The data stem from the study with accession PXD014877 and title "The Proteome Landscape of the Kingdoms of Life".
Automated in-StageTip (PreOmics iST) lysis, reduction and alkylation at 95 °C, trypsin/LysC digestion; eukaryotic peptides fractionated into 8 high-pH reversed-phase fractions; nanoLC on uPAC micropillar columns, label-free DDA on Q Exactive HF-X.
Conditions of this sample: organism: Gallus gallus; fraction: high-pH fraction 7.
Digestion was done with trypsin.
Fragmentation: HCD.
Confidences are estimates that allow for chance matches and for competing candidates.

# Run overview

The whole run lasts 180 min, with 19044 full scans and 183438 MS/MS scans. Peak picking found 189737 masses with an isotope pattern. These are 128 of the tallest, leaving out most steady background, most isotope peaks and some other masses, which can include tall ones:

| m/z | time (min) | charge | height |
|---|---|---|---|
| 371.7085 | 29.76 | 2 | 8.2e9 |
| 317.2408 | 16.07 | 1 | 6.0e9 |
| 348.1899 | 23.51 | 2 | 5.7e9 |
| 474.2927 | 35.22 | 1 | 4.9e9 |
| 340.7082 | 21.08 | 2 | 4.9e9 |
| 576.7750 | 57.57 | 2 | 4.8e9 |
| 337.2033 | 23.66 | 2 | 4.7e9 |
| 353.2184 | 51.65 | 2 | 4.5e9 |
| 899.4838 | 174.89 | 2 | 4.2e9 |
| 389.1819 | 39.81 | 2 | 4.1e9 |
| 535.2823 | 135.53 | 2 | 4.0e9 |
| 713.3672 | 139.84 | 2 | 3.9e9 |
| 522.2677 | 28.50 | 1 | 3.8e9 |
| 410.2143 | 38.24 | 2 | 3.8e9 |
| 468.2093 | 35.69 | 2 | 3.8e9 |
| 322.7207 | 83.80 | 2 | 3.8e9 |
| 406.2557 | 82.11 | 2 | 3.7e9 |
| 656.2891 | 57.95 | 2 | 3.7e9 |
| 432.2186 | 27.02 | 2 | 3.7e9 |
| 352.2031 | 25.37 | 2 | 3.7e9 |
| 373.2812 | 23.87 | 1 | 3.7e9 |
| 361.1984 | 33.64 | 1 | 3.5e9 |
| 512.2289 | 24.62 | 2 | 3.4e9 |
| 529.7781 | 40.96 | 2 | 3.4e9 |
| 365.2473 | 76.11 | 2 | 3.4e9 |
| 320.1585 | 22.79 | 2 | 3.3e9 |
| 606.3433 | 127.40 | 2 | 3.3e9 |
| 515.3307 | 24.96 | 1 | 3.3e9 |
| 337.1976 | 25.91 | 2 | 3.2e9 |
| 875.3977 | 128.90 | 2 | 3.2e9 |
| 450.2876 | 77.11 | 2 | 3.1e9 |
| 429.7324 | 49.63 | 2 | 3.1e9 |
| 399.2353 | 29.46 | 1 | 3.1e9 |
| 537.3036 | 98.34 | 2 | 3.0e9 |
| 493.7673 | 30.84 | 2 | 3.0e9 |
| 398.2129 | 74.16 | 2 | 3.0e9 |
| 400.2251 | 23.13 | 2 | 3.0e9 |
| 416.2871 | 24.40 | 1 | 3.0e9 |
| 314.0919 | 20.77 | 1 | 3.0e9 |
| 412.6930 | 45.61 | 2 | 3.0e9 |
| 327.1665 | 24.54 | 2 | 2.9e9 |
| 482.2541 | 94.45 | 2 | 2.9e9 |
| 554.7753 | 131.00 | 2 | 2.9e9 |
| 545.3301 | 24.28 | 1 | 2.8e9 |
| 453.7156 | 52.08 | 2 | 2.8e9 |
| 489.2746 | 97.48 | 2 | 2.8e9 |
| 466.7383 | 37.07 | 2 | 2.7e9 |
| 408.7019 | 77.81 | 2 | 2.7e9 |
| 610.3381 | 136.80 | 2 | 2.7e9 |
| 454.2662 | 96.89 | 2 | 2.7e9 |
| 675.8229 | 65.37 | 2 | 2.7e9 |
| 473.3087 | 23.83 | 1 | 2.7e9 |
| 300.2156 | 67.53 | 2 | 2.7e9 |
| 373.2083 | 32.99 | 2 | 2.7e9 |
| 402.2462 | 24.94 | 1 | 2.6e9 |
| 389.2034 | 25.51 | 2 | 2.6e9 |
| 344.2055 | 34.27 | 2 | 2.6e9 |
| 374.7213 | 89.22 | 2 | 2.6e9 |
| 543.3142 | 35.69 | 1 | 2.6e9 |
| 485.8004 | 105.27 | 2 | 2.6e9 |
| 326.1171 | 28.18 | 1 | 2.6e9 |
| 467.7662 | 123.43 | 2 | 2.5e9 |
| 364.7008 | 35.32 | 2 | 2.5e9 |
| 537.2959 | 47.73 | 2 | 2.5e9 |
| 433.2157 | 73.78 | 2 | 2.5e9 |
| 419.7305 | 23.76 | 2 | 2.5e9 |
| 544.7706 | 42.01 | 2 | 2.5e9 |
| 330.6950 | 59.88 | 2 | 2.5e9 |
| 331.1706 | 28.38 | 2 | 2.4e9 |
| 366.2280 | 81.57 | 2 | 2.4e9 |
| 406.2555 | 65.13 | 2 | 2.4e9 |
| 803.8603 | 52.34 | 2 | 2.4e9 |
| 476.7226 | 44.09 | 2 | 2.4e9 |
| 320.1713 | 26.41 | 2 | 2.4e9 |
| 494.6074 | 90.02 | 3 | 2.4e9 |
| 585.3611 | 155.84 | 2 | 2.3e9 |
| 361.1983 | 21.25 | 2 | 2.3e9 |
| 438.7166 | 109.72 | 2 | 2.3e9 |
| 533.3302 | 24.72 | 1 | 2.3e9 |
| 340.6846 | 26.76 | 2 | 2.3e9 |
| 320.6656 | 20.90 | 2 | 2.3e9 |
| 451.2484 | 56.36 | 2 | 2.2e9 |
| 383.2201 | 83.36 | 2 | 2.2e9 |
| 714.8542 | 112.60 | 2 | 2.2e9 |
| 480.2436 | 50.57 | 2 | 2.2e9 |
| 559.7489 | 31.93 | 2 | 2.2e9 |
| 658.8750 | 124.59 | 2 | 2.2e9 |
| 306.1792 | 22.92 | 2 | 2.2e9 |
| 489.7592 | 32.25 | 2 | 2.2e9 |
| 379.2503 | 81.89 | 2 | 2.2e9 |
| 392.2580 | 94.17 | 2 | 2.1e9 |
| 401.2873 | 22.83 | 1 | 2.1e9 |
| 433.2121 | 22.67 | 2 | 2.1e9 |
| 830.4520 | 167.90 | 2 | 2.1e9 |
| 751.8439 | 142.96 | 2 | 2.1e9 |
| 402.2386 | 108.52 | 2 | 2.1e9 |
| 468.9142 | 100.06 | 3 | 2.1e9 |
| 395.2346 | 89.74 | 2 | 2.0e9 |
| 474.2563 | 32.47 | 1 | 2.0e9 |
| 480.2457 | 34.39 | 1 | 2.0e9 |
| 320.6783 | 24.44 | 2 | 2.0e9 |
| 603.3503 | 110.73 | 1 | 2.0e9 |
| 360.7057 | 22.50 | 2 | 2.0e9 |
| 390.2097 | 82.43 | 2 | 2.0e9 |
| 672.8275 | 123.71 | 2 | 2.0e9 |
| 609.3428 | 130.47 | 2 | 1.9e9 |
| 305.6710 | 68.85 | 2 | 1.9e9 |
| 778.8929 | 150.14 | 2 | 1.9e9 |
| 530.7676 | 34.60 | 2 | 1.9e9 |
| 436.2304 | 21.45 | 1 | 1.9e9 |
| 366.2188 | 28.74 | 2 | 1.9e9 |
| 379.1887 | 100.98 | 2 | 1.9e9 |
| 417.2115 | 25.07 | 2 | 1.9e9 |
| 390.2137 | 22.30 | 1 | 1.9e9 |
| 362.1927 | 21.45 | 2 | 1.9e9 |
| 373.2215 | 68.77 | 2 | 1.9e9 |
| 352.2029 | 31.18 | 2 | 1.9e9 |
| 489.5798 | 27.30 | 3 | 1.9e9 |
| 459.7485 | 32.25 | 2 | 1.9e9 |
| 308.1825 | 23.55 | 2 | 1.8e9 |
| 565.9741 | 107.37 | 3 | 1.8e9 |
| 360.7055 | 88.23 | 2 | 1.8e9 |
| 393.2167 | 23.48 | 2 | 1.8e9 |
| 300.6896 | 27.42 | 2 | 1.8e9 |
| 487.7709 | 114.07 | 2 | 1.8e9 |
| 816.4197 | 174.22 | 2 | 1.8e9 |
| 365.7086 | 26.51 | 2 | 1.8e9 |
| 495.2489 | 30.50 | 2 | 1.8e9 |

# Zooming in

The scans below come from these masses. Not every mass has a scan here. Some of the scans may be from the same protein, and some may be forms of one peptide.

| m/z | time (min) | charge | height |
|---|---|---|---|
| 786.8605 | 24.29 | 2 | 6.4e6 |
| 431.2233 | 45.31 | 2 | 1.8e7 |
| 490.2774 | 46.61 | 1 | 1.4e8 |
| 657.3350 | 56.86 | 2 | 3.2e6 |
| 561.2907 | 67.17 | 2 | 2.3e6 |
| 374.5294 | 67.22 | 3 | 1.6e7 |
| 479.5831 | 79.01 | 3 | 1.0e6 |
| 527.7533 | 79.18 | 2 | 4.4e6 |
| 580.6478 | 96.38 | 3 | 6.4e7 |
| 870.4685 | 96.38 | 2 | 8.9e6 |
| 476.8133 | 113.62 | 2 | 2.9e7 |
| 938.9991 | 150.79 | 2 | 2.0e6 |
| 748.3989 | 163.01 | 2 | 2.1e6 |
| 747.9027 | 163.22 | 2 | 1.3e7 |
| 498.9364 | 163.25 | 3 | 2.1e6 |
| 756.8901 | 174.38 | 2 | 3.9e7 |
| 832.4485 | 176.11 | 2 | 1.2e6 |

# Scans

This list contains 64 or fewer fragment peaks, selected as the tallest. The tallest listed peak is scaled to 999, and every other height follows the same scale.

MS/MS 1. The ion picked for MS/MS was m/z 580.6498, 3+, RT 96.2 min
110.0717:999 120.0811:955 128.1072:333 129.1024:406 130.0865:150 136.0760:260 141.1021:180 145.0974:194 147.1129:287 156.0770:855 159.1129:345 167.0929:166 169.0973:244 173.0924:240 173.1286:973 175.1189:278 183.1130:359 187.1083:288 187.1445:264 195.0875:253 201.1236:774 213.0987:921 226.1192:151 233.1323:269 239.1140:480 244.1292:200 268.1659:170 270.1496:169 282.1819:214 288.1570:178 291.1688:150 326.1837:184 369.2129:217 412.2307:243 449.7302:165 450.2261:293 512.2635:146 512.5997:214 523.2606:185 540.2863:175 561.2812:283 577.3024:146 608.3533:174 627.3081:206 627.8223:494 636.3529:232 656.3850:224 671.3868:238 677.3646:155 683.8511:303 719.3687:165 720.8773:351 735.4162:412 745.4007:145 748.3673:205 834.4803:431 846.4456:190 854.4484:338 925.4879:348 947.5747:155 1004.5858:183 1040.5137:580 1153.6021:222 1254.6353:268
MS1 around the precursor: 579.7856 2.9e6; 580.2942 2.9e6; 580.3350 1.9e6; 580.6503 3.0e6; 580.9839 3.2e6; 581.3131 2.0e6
Proposed sequence: VTVSVTLDASNIQHQK (confident, 99%)
Protein: DIS3 homolog, exosome endoribonuclease and 3'-5' exoribonuclease (DIS3, A0A8V0X405)
Ion assignments:
y1 +K: 147.1129
y3 +HQ: 412.2307
y4 +Q: 540.2863
y7 +SNI: 854.4484
y8 +A: 925.4879
y9 +D: 1040.5137
y10 +L: 1153.6021
y10^2: 577.3024
y11 +T: 1254.6353
y11^2: 627.8223
y12^2 +V: 677.3646
y13^2 +S: 720.8773
b2 +VT: 201.1236
y1-H2O: 129.1024
y1-NH3: 130.0865
y4-NH3: 523.2606
y5-NH3: 636.3529
b2-H2O: 183.1130
b3-H2O: 282.1819
b4-H2O: 369.2129
a2: 173.1286
int TVS: 288.1570
Imm-H: 110.0717

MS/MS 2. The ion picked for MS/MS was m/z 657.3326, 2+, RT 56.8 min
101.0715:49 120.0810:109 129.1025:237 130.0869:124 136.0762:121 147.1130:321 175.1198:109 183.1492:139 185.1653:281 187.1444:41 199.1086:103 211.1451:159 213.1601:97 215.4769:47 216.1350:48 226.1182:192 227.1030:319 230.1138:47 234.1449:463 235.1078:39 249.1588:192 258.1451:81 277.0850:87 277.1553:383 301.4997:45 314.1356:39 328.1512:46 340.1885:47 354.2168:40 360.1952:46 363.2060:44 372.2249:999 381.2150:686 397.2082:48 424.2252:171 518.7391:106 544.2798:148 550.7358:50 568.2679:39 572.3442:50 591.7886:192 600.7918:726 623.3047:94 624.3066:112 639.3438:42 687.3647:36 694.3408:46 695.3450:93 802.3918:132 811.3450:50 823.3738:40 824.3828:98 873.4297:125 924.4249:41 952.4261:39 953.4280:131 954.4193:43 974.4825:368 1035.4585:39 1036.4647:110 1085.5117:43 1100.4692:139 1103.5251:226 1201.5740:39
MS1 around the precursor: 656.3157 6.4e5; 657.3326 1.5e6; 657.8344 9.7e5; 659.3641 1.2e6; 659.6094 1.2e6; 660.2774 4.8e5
Proposed sequence: LPETADDTVPQK (confident, 99%)
Protein: WD repeat and FYVE domain containing 3 (WDFY3, A0A3Q2TTY6)
Ion assignments:
y1 +K: 147.1130
y3 +PQ: 372.2249
y5 +TV: 572.3442
y6 +D: 687.3647
y7 +D: 802.3918
y8 +A: 873.4297
y9 +T: 974.4825
y10 +E: 1103.5251
y11^2 +P: 600.7918
b2 +LP: 211.1451
b3 +E: 340.1885
y1-H2O: 129.1025
y1-NH3: 130.0869
y2-NH3: 258.1451
y3-H2O: 354.2168
y10-H2O: 1085.5117
y11-H2O^2: 591.7886
b9-H2O: 924.4249
a2: 183.1492
int PE-CO: 199.1086
int PQ: 226.1182
int PE: 227.1030
int PET: 328.1512
Imm-Q: 101.0715

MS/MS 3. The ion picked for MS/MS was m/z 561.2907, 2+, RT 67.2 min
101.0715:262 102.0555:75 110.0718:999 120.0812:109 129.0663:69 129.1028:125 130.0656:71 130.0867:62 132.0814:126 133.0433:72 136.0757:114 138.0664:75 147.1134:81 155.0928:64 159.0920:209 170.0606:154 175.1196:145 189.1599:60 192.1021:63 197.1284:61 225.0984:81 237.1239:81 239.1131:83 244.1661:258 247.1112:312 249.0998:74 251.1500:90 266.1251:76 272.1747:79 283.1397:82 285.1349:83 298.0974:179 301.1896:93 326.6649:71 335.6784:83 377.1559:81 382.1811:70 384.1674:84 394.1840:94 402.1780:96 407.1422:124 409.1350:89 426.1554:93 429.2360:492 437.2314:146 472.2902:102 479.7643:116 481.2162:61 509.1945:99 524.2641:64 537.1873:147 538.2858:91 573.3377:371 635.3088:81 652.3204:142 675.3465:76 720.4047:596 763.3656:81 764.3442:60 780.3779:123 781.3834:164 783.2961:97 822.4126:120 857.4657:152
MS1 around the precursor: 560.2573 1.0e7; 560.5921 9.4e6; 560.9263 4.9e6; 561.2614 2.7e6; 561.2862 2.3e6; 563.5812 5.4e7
Proposed sequence: YTHFTSPIR (confident, 99%)
Protein: DIS3 homolog, exosome endoribonuclease and 3'-5' exoribonuclease (DIS3, A0A8V0X405) (or a close relative)
Ion assignments:
y1 +R: 175.1196
y4 +SPI: 472.2902
y5 +T: 573.3377
y6 +F: 720.4047
y7 +H: 857.4657
y7^2: 429.2360
y8^2 +T: 479.7643
b3 +YTH: 402.1780
b2-H2O: 247.1112
b3-H2O: 384.1674
b4-H2O^2: 266.1251
a2: 237.1239
int TH: 239.1131
int HF: 285.1349
Imm-H: 110.0718
Imm-F: 120.0812
Imm-Y: 136.0757

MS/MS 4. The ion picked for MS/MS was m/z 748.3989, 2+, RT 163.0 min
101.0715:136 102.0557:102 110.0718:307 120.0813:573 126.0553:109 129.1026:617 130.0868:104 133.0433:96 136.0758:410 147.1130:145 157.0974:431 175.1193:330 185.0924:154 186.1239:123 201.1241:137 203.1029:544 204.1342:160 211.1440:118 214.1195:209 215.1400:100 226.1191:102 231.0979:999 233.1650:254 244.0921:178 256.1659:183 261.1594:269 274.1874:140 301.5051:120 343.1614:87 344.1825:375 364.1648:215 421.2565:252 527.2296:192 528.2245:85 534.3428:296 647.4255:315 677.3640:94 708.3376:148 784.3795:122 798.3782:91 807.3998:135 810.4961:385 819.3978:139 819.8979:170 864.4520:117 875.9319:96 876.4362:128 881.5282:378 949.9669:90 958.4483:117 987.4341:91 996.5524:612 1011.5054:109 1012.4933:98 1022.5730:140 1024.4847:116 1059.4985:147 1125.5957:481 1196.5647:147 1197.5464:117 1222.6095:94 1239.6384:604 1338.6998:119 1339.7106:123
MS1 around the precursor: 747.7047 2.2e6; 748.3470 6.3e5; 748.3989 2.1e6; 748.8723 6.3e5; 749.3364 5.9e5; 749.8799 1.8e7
Proposed sequence: GVVNEDAYILFVR via the M+1 peak (confident, 99%)
Protein: DIS3 homolog, exosome endoribonuclease and 3'-5' exoribonuclease (DIS3, A0A8V0X405)
Ion assignments:
y1 +R: 175.1193
y2 +V: 274.1874
y3 +F: 421.2565
y4 +L: 534.3428
y5 +I: 647.4255
y6 +Y: 810.4961
y7 +A: 881.5282
y8 +D: 996.5524
y9 +E: 1125.5957
y10 +N: 1239.6384
y11 +V: 1338.6998
b2 +GV: 157.0974
b3 +V: 256.1659
y10-NH3: 1222.6095
a2: 129.1026
int VN-CO: 186.1239
int VN: 214.1195
int LF-CO: 233.1650
int NE: 244.0921
int LF: 261.1594
int VNE: 343.1614
Imm-E: 102.0557
Imm-F: 120.0813
Imm-Y: 136.0758
y11 M+1: 1339.7106

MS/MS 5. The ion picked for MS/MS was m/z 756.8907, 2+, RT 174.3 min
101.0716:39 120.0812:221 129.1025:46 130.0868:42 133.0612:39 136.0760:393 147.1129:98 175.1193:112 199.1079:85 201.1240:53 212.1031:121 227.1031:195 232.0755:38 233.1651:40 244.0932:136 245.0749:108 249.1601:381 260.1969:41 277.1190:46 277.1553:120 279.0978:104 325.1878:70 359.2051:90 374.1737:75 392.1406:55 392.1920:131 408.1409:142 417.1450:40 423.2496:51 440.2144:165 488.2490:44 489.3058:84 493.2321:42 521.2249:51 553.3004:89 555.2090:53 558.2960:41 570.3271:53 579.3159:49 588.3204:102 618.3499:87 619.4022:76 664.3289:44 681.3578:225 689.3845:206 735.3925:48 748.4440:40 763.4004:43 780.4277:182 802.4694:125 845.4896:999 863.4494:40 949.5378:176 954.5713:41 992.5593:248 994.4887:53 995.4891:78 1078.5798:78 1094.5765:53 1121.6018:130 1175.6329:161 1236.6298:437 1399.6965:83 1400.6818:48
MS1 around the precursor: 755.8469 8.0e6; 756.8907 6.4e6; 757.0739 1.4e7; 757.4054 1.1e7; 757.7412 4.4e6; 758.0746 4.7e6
Proposed sequence: IYDEFPEFALLR (confident, 99%)
Protein: DIS3 homolog, exosome endoribonuclease and 3'-5' exoribonuclease (DIS3, A0A8V0X405)
Ion assignments:
y1 +R: 175.1193
y6: 748.4440
y7 +P: 845.4896
y7^2: 423.2496
y8 +F: 992.5593
y9 +E: 1121.6018
y10 +D: 1236.6298
y11 +Y: 1399.6965
b2 +IY: 277.1553
b4 +DE: 521.2249
b3-H2O: 374.1737
a2: 249.1601
a4: 493.2321
int PE-CO: 199.1079
int PE: 227.1031
int EF: 277.1190
int YD: 279.0978
int YDE: 408.1409
int YDEF: 555.2090
int PEFAL: 558.2960
Imm-F: 120.0812
Imm-Y: 136.0760

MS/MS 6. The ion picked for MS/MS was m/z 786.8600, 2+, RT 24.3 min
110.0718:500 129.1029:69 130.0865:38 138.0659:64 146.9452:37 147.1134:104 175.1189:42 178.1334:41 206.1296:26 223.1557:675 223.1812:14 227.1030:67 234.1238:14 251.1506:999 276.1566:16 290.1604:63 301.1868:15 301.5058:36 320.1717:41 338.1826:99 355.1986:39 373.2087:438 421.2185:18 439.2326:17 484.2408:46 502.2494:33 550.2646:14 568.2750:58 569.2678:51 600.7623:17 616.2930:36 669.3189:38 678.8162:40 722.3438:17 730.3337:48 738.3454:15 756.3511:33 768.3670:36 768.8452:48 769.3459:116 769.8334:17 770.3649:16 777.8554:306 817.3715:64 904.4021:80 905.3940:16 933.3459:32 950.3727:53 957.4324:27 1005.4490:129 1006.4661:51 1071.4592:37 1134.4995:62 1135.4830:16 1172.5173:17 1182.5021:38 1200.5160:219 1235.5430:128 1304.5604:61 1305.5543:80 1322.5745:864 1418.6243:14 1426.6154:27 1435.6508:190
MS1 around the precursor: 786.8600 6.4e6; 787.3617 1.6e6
Proposed sequence: HLSTETSSNNEPEK (confident, 99%)
Protein: DIS3 homolog, exosome endoribonuclease and 3'-5' exoribonuclease (DIS3, A0A8V0X405)
Ion assignments:
y1 +K: 147.1134
y2 +E: 276.1566
y3 +P: 373.2087
y4 +E: 502.2494
y5 +N: 616.2930
y6 +N: 730.3337
y7 +S: 817.3715
y8 +S: 904.4021
y9 +T: 1005.4490
y10 +E: 1134.4995
y11 +T: 1235.5430
y12 +S: 1322.5745
y13 +L: 1435.6508
b2 +HL: 251.1506
b3 +S: 338.1826
b4 +T: 439.2326
b5 +E: 568.2750
b6 +T: 669.3189
b7 +S: 756.3511
b9 +SN: 957.4324
b10 +N: 1071.4592
b11 +E: 1200.5160
b11^2: 600.7623
b13 +PE: 1426.6154
y1-H2O: 129.1029
y1-NH3: 130.0865
y3-H2O: 355.1986
y4-H2O: 484.2408
y12-H2O: 1304.5604
y12-NH3: 1305.5543
y13-NH3: 1418.6243
b3-H2O: 320.1717
b4-H2O: 421.2185
b5-H2O: 550.2646
b7-H2O: 738.3454
b11-H2O: 1182.5021
a2: 223.1557
a11: 1172.5173
p-H2O^2: 777.8554
int EP: 227.1030
Imm-H: 110.0718

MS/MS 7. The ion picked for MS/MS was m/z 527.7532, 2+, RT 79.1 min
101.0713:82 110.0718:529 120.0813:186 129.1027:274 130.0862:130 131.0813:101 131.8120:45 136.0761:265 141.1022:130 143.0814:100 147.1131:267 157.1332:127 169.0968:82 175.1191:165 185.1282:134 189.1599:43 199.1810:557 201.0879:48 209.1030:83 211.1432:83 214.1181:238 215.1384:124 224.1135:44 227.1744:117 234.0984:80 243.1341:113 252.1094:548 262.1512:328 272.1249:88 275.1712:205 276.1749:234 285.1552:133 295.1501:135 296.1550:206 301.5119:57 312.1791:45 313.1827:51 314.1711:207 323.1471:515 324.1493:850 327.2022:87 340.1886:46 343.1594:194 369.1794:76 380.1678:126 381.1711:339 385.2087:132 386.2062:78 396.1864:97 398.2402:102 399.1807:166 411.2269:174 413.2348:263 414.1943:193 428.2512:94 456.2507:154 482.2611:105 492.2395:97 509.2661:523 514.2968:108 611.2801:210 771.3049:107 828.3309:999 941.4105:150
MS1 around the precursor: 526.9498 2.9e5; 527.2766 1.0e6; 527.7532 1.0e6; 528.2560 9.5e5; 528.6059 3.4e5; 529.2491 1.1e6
Proposed sequence: LLGC[Carbamidomethyl]FSDSR (confident, 99%)
Protein: WD repeat and FYVE domain containing 3 (WDFY3, A0A3Q2TTY6)
Ion assignments:
y1 +R: 175.1191
y2 +S: 262.1512
y5 +FSD: 611.2801
y6 +C[Carbamidomethyl]: 771.3049
y7 +G: 828.3309
y8 +L: 941.4105
b2 +LL: 227.1744
a2: 199.1810
Imm-F: 120.0813

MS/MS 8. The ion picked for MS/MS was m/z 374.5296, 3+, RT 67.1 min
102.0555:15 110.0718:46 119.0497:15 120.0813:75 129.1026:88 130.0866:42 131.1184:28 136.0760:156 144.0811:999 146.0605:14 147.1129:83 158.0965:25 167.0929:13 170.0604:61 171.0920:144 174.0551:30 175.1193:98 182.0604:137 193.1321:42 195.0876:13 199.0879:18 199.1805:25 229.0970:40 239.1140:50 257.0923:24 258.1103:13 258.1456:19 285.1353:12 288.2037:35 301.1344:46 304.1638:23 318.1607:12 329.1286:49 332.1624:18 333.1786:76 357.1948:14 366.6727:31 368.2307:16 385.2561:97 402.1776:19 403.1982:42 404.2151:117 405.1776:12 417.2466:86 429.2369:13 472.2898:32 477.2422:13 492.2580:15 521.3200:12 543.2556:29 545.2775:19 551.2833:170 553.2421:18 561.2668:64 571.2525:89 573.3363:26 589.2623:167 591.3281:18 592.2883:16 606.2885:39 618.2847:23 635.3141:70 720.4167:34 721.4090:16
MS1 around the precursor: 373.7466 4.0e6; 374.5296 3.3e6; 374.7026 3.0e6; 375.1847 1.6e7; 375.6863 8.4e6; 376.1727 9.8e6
Same neutral mass as scan 3, in a different charge state and at about the same time. The peaks in common include that scan's b3, y1, y4, y5 and y7^2.
Proposed sequence: YTHFTSPIR (confident, 98%)
Protein: DIS3 homolog, exosome endoribonuclease and 3'-5' exoribonuclease (DIS3, A0A8V0X405) (or a close relative)
Ion assignments:
y1 +R: 175.1193
y2 +I: 288.2037
y3 +P: 385.2561
y3^2: 193.1321
y4 +S: 472.2898
y5 +T: 573.3363
y7^2 +HF: 429.2369
b3 +YTH: 402.1776
y3-NH3: 368.2307
Imm-H: 110.0718
Imm-F: 120.0813
Imm-Y: 136.0760

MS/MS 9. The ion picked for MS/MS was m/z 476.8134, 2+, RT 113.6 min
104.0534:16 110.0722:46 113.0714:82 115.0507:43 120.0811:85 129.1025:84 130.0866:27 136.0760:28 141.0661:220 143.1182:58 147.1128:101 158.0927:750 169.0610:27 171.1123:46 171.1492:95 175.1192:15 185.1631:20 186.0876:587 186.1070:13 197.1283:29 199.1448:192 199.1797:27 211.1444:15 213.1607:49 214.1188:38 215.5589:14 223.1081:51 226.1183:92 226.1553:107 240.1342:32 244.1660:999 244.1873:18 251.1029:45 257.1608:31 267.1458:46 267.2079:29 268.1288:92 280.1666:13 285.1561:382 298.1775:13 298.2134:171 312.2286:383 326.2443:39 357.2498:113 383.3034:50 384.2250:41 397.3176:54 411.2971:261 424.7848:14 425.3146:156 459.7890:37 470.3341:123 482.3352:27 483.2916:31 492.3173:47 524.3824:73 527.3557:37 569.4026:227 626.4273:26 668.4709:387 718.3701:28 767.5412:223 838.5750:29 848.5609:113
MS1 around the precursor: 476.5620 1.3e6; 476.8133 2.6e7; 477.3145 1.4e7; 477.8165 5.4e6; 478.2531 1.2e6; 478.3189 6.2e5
Proposed sequence: NAVVVLIPK (confident, 99%)
Protein: DIS3 homolog, exosome endoribonuclease and 3'-5' exoribonuclease (DIS3, A0A8V0X405)
Ion assignments:
y1 +K: 147.1128
y2 +P: 244.1660
y3 +I: 357.2498
y4 +L: 470.3341
y5 +V: 569.4026
y6 +V: 668.4709
y7 +V: 767.5412
y8 +A: 838.5750
b2 +NA: 186.0876
b3 +V: 285.1561
b4 +V: 384.2250
b5 +V: 483.2916
y1-H2O: 129.1025
y1-NH3: 130.0866
y2-H2O: 226.1553
b2-NH3: 169.0610
b3-H2O: 267.1458
b3-NH3: 268.1288
a2: 158.0927
a3: 257.1608
int AV-CO: 143.1182
int AV: 171.1123
int VV-CO: 171.1492
int VL-CO: 185.1631
int VV: 199.1448
int IP: 211.1444
int VL: 213.1607
int VVV: 298.2134
int VVL: 312.2286
int VLI: 326.2443
int VVVL: 411.2971
int VVLI: 425.3146

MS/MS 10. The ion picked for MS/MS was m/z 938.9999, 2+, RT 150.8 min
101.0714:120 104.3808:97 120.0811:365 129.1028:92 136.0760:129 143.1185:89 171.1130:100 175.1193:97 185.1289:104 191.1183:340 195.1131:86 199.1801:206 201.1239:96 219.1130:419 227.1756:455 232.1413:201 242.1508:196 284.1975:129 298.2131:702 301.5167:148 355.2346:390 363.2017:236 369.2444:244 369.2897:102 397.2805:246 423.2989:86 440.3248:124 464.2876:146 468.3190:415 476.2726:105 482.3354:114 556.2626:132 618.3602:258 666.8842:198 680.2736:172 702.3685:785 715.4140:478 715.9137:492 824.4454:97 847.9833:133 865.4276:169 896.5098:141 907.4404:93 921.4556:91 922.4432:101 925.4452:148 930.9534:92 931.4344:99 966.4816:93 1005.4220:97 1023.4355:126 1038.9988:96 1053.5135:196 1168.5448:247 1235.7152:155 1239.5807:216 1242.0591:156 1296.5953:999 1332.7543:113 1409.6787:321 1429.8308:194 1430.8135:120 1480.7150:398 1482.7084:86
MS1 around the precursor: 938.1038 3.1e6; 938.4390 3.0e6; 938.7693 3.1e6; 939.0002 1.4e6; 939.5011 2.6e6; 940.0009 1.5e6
Proposed sequence: LLAVAIGADSTYPELTDK (confident, 99%)
Protein: DIS3 homolog, exosome endoribonuclease and 3'-5' exoribonuclease (DIS3, A0A8V0X405)
Ion assignments:
y4: 476.2726
y6 +PE: 702.3685
y7 +Y: 865.4276
y8 +T: 966.4816
y9 +S: 1053.5135
y10 +D: 1168.5448
y11 +A: 1239.5807
y12 +G: 1296.5953
y13 +I: 1409.6787
y14 +A: 1480.7150
b2 +LL: 227.1756
b3 +A: 298.2131
b4 +V: 397.2805
b5 +A: 468.3190
y1-H2O: 129.1028
a2: 199.1801
a4: 369.2897
a5: 440.3248
int AV-CO: 143.1185
int AV: 171.1130
int LA: 185.1289
int AVA: 242.1508
int LAV: 284.1975
int LAVA: 355.2346
int PELTD: 556.2626
Imm-Y: 136.0760

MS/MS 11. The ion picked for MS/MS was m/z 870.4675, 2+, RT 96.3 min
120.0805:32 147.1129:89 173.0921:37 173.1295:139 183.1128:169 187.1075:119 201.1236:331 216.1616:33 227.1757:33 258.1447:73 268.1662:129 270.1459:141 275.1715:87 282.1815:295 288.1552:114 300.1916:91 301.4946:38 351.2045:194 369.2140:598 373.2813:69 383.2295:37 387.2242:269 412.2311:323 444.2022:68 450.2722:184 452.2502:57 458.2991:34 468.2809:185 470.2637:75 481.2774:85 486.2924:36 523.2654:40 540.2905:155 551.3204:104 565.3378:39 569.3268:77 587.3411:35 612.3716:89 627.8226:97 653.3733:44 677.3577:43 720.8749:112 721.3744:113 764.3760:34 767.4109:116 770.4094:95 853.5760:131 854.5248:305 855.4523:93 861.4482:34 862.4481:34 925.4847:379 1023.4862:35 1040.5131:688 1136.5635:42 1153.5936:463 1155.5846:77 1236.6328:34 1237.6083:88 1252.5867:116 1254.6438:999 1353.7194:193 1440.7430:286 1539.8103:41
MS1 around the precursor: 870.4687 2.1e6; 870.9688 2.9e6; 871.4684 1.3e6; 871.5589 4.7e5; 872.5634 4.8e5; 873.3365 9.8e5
The same neutral mass as scan 1, at another charge and at about the same time. Recurring here: that scan's y4, y8, y9, y10, y11, y11^2, y12^2 and y13^2.
Proposed sequence: VTVSVTLDASNIQHQK (confident, 99%)
Protein: DIS3 homolog, exosome endoribonuclease and 3'-5' exoribonuclease (DIS3, A0A8V0X405)
Ion assignments:
y1 +K: 147.1129
y2 +Q: 275.1715
y3 +H: 412.2311
y4 +Q: 540.2905
y5 +I: 653.3733
y6 +N: 767.4109
y8 +AS: 925.4847
y9 +D: 1040.5131
y10 +L: 1153.5936
y11 +T: 1254.6438
y11^2: 627.8226
y12 +V: 1353.7194
y12^2: 677.3577
y13 +S: 1440.7430
y13^2: 720.8749
y14 +V: 1539.8103
y14^2: 770.4094
b2 +VT: 201.1236
b3 +V: 300.1916
b4 +S: 387.2242
b5 +V: 486.2924
b6 +T: 587.3411
y2-NH3: 258.1447
y4-NH3: 523.2654
y9-NH3: 1023.4862
y10-NH3: 1136.5635
y11-H2O: 1236.6328
y11-NH3: 1237.6083
b2-H2O: 183.1128
b3-H2O: 282.1815
b4-H2O: 369.2140
b5-H2O: 468.2809
b6-H2O: 569.3268
a2: 173.1295
a5: 458.2991
int VS: 187.1075
int TVS-H2O: 270.1459
int TVS: 288.1552
y13^2 M+1: 721.3744

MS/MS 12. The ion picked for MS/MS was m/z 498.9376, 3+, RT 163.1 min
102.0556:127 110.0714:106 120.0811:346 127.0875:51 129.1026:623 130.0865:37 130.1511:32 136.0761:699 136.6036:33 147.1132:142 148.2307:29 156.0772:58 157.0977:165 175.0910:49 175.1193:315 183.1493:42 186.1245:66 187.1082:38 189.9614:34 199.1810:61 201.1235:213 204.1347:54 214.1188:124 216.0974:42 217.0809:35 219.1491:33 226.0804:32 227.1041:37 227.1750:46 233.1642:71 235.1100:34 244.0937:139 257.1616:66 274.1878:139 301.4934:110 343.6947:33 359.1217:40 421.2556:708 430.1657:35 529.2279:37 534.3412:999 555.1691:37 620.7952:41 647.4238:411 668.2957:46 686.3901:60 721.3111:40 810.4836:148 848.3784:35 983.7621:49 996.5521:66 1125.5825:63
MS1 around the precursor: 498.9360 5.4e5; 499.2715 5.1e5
Proposed sequence: GVVNEDAYILFVR (confident, 99%)
Protein: DIS3 homolog, exosome endoribonuclease and 3'-5' exoribonuclease (DIS3, A0A8V0X405)
Ion assignments:
y1 +R: 175.1193
y2 +V: 274.1878
y3 +F: 421.2556
y4 +L: 534.3412
y5 +I: 647.4238
y6 +Y: 810.4836
y8 +DA: 996.5521
b2 +GV: 157.0977
b8: 848.3784
y2-NH3: 257.1616
b7-NH3: 668.2957
a2: 129.1026
int VN-CO: 186.1245
int IL-CO: 199.1810
int VN: 214.1188
int NE-CO: 216.0974
int NE-H2O: 226.0804
int IL: 227.1750
int AY: 235.1100
int NE: 244.0937
int NED: 359.1217
Imm-E: 102.0556
Imm-F: 120.0811
Imm-Y: 136.0761

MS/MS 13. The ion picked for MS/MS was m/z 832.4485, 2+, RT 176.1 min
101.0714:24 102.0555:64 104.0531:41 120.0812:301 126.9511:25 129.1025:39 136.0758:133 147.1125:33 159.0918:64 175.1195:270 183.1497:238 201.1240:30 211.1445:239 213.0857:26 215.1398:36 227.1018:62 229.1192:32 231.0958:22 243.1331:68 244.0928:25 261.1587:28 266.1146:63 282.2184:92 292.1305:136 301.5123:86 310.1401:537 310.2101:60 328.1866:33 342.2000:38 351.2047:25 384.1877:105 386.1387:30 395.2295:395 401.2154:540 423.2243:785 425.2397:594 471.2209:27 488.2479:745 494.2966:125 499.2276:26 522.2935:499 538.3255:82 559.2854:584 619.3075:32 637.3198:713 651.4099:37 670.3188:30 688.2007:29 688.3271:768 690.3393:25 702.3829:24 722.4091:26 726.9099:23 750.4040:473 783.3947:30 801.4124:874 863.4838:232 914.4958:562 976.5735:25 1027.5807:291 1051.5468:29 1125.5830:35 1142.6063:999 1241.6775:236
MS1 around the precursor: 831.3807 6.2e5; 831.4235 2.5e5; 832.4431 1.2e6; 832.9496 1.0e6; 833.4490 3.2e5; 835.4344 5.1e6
Proposed sequence: [Gln->pyro-Glu]-QTPLVDLLLEASPER (confident, 99%)
Protein: WD repeat and FYVE domain containing 3 (WDFY3, A0A3Q2TTY6)
Ion assignments:
y1 +R: 175.1195
y3 +PE: 401.2154
y4 +S: 488.2479
y5 +A: 559.2854
y6 +E: 688.3271
y7 +L: 801.4124
y8 +L: 914.4958
y9 +L: 1027.5807
y10 +D: 1142.6063
y11 +V: 1241.6775
b2 +[Gln->pyro-Glu]-QT: 213.0857
b3 +P: 310.1401
b4 +L: 423.2243
b5 +V: 522.2935
b6 +D: 637.3198
b7 +L: 750.4040
b8 +L: 863.4838
b9 +L: 976.5735
y3-NH3: 384.1877
y4-NH3: 471.2209
y6-H2O: 670.3188
y7-H2O: 783.3947
y10-NH3: 1125.5830
b3-H2O: 292.1305
b6-H2O: 619.3075
a4: 395.2295
a5: 494.2966
a7: 722.4091
int PL-CO: 183.1497
int DL-CO: 201.1240
int PL: 211.1445
int LE-CO: 215.1398
int PE: 227.1018
int DL: 229.1192
int LE: 243.1331
int LVD: 328.1866
int PLVD: 425.2397
int PLVDL: 538.3255
int PLVDLL: 651.4099
Imm-Q: 101.0714
Imm-E: 102.0555

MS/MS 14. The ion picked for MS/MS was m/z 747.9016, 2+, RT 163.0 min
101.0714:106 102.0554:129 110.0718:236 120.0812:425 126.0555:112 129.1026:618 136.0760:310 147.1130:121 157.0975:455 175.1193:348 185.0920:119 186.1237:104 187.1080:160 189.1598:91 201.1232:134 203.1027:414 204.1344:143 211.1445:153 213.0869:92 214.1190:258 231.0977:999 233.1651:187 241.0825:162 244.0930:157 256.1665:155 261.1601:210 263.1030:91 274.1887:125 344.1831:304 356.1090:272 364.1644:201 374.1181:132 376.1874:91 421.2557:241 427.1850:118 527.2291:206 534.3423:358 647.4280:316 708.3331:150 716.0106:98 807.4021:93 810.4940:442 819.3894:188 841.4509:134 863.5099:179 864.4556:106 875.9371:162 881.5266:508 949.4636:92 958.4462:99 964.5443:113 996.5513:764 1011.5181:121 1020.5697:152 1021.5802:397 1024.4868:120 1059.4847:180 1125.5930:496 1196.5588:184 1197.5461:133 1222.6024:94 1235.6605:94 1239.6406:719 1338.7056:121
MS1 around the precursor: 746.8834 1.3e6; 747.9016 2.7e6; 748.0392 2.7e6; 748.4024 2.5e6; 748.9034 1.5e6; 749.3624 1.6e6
Same neutral mass as scan 12, at another charge and at about the same time. The peaks in common include scan 12's b2, y1, y2, y3, y4, y5, y6 and y8.
Proposed sequence: GVVNEDAYILFVR (confident, 99%)
Protein: DIS3 homolog, exosome endoribonuclease and 3'-5' exoribonuclease (DIS3, A0A8V0X405)
Ion assignments:
y1 +R: 175.1193
y2 +V: 274.1887
y3 +F: 421.2557
y4 +L: 534.3423
y5 +I: 647.4280
y6 +Y: 810.4940
y7 +A: 881.5266
y8 +D: 996.5513
y9 +E: 1125.5930
y10 +N: 1239.6406
y11 +V: 1338.7056
b2 +GV: 157.0975
b3 +V: 256.1665
y10-NH3: 1222.6024
a2: 129.1026
int VN-CO: 186.1237
int VN: 214.1190
int LF-CO: 233.1651
int NE: 244.0930
int LF: 261.1601
Imm-E: 102.0554
Imm-F: 120.0812
Imm-Y: 136.0760

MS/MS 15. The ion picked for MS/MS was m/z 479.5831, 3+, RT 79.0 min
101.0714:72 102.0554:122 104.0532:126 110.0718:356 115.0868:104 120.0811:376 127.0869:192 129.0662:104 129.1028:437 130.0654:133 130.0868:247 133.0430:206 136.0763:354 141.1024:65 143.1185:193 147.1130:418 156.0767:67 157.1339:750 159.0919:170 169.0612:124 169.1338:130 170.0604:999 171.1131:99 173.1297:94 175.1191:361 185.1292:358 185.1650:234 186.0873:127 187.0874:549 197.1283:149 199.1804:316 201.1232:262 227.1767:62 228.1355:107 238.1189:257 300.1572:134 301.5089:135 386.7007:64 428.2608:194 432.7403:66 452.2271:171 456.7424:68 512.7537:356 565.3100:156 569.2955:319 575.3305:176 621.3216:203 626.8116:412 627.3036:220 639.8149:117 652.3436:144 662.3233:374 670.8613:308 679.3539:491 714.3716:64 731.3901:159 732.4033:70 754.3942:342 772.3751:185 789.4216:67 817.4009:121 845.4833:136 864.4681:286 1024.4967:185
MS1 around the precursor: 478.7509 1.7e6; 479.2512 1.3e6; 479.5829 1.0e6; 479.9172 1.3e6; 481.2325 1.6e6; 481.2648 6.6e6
Proposed sequence: LADLC[Carbamidomethyl]K[Carbamidomethyl]NLNYR (fairly confident, 90%)
Protein: DIS3 homolog, exosome endoribonuclease and 3'-5' exoribonuclease (DIS3, A0A8V0X405)
Ion assignments:
y1 +R: 175.1191
y3 +NY: 452.2271
y4 +L: 565.3100
y5 +N: 679.3539
y6 +K[Carbamidomethyl]: 864.4681
y6^2: 432.7403
y7 +C[Carbamidomethyl]: 1024.4967
y7^2: 512.7537
y8^2 +L: 569.2955
y9^2 +D: 626.8116
y10^2 +A: 662.3233
b2 +LA: 185.1292
b3 +D: 300.1572
a2: 157.1339
Imm-C(cam): 133.0430
Imm-Y: 136.0763

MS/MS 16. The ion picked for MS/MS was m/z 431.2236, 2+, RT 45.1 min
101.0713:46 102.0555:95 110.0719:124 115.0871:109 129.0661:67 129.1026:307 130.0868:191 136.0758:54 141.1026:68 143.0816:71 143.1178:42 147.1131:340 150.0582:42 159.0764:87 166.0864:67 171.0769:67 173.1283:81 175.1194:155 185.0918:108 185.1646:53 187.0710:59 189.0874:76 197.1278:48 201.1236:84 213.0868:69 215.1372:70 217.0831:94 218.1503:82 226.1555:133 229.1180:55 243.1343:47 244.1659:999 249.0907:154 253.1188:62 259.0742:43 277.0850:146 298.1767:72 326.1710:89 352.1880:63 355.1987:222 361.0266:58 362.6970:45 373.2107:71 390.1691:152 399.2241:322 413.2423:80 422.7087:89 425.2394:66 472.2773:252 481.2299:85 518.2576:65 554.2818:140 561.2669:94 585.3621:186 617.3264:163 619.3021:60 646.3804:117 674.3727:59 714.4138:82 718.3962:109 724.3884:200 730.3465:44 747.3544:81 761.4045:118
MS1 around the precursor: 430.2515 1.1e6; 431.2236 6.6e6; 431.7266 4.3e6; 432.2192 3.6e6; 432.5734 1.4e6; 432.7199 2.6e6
Proposed sequence: M[Oxidation]ELVEPK (confident, 98%)
Protein: DIS3 homolog, exosome endoribonuclease and 3'-5' exoribonuclease (DIS3, A0A8V0X405)
Ion assignments:
y1 +K: 147.1131
y2 +P: 244.1659
y3 +E: 373.2107
y4 +V: 472.2773
y5 +L: 585.3621
b2 +M[Oxidation]E: 277.0850
b3 +L: 390.1691
y1-H2O: 129.1026
y1-NH3: 130.0868
y2-H2O: 226.1555
y3-H2O: 355.1987
b2-CH4SO: 213.0868
b2-H2O: 259.0742
b3-CH4SO: 326.1710
b4-CH4SO: 425.2394
b5-CH4SO: 554.2818
a2: 249.0907
p-CH4SO^2: 399.2241
p-NH3^2: 422.7087
Imm-E: 102.0555

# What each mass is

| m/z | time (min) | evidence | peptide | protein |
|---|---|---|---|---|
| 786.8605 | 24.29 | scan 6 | HLSTETSSNNEPEK | DIS3 |
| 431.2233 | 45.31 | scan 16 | M[Oxidation]ELVEPK | DIS3 |
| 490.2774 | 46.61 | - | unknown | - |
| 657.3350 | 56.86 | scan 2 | LPETADDTVPQK | WDFY3 |
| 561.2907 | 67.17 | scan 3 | YTHFTSPIR | DIS3 (or a close relative) |
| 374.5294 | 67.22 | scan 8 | YTHFTSPIR | DIS3 (or a close relative) |
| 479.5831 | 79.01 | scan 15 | LADLC[Carbamidomethyl]K[Carbamidomethyl]NLNYR | DIS3 |
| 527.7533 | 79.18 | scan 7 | LLGC[Carbamidomethyl]FSDSR | WDFY3 |
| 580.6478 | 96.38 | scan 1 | VTVSVTLDASNIQHQK | DIS3 |
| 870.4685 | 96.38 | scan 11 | VTVSVTLDASNIQHQK | DIS3 |
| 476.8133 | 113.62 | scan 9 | NAVVVLIPK | DIS3 |
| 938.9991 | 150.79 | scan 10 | LLAVAIGADSTYPELTDK | DIS3 |
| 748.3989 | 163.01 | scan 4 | GVVNEDAYILFVR via the M+1 peak | DIS3 |
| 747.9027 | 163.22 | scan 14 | GVVNEDAYILFVR | DIS3 |
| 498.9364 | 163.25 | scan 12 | GVVNEDAYILFVR | DIS3 |
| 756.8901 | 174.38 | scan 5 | IYDEFPEFALLR | DIS3 |
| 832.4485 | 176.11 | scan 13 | [Gln->pyro-Glu]-QTPLVDLLLEASPER | WDFY3 |

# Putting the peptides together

- Scans 1, 3, 4, 5, 6, 8, 9, 10, 11, 12, 14, 15 and 16: 9 peptides of DIS3 homolog, exosome endoribonuclease and 3'-5' exoribonuclease (DIS3, A0A8V0X405). These scans cover residues 643-654, 737-745, 755-772, 775-785, 809-821, 823-831, 872-887, 890-896 and 905-918 of its 925 residues. 1 of the peptides could also come from a close relative.
- Scans 2, 7 and 13: 3 peptides of WD repeat and FYVE domain containing 3 (WDFY3, A0A3Q2TTY6). These scans cover residues 720-728, 1985-1999 and 2417-2428 of its 3531 residues.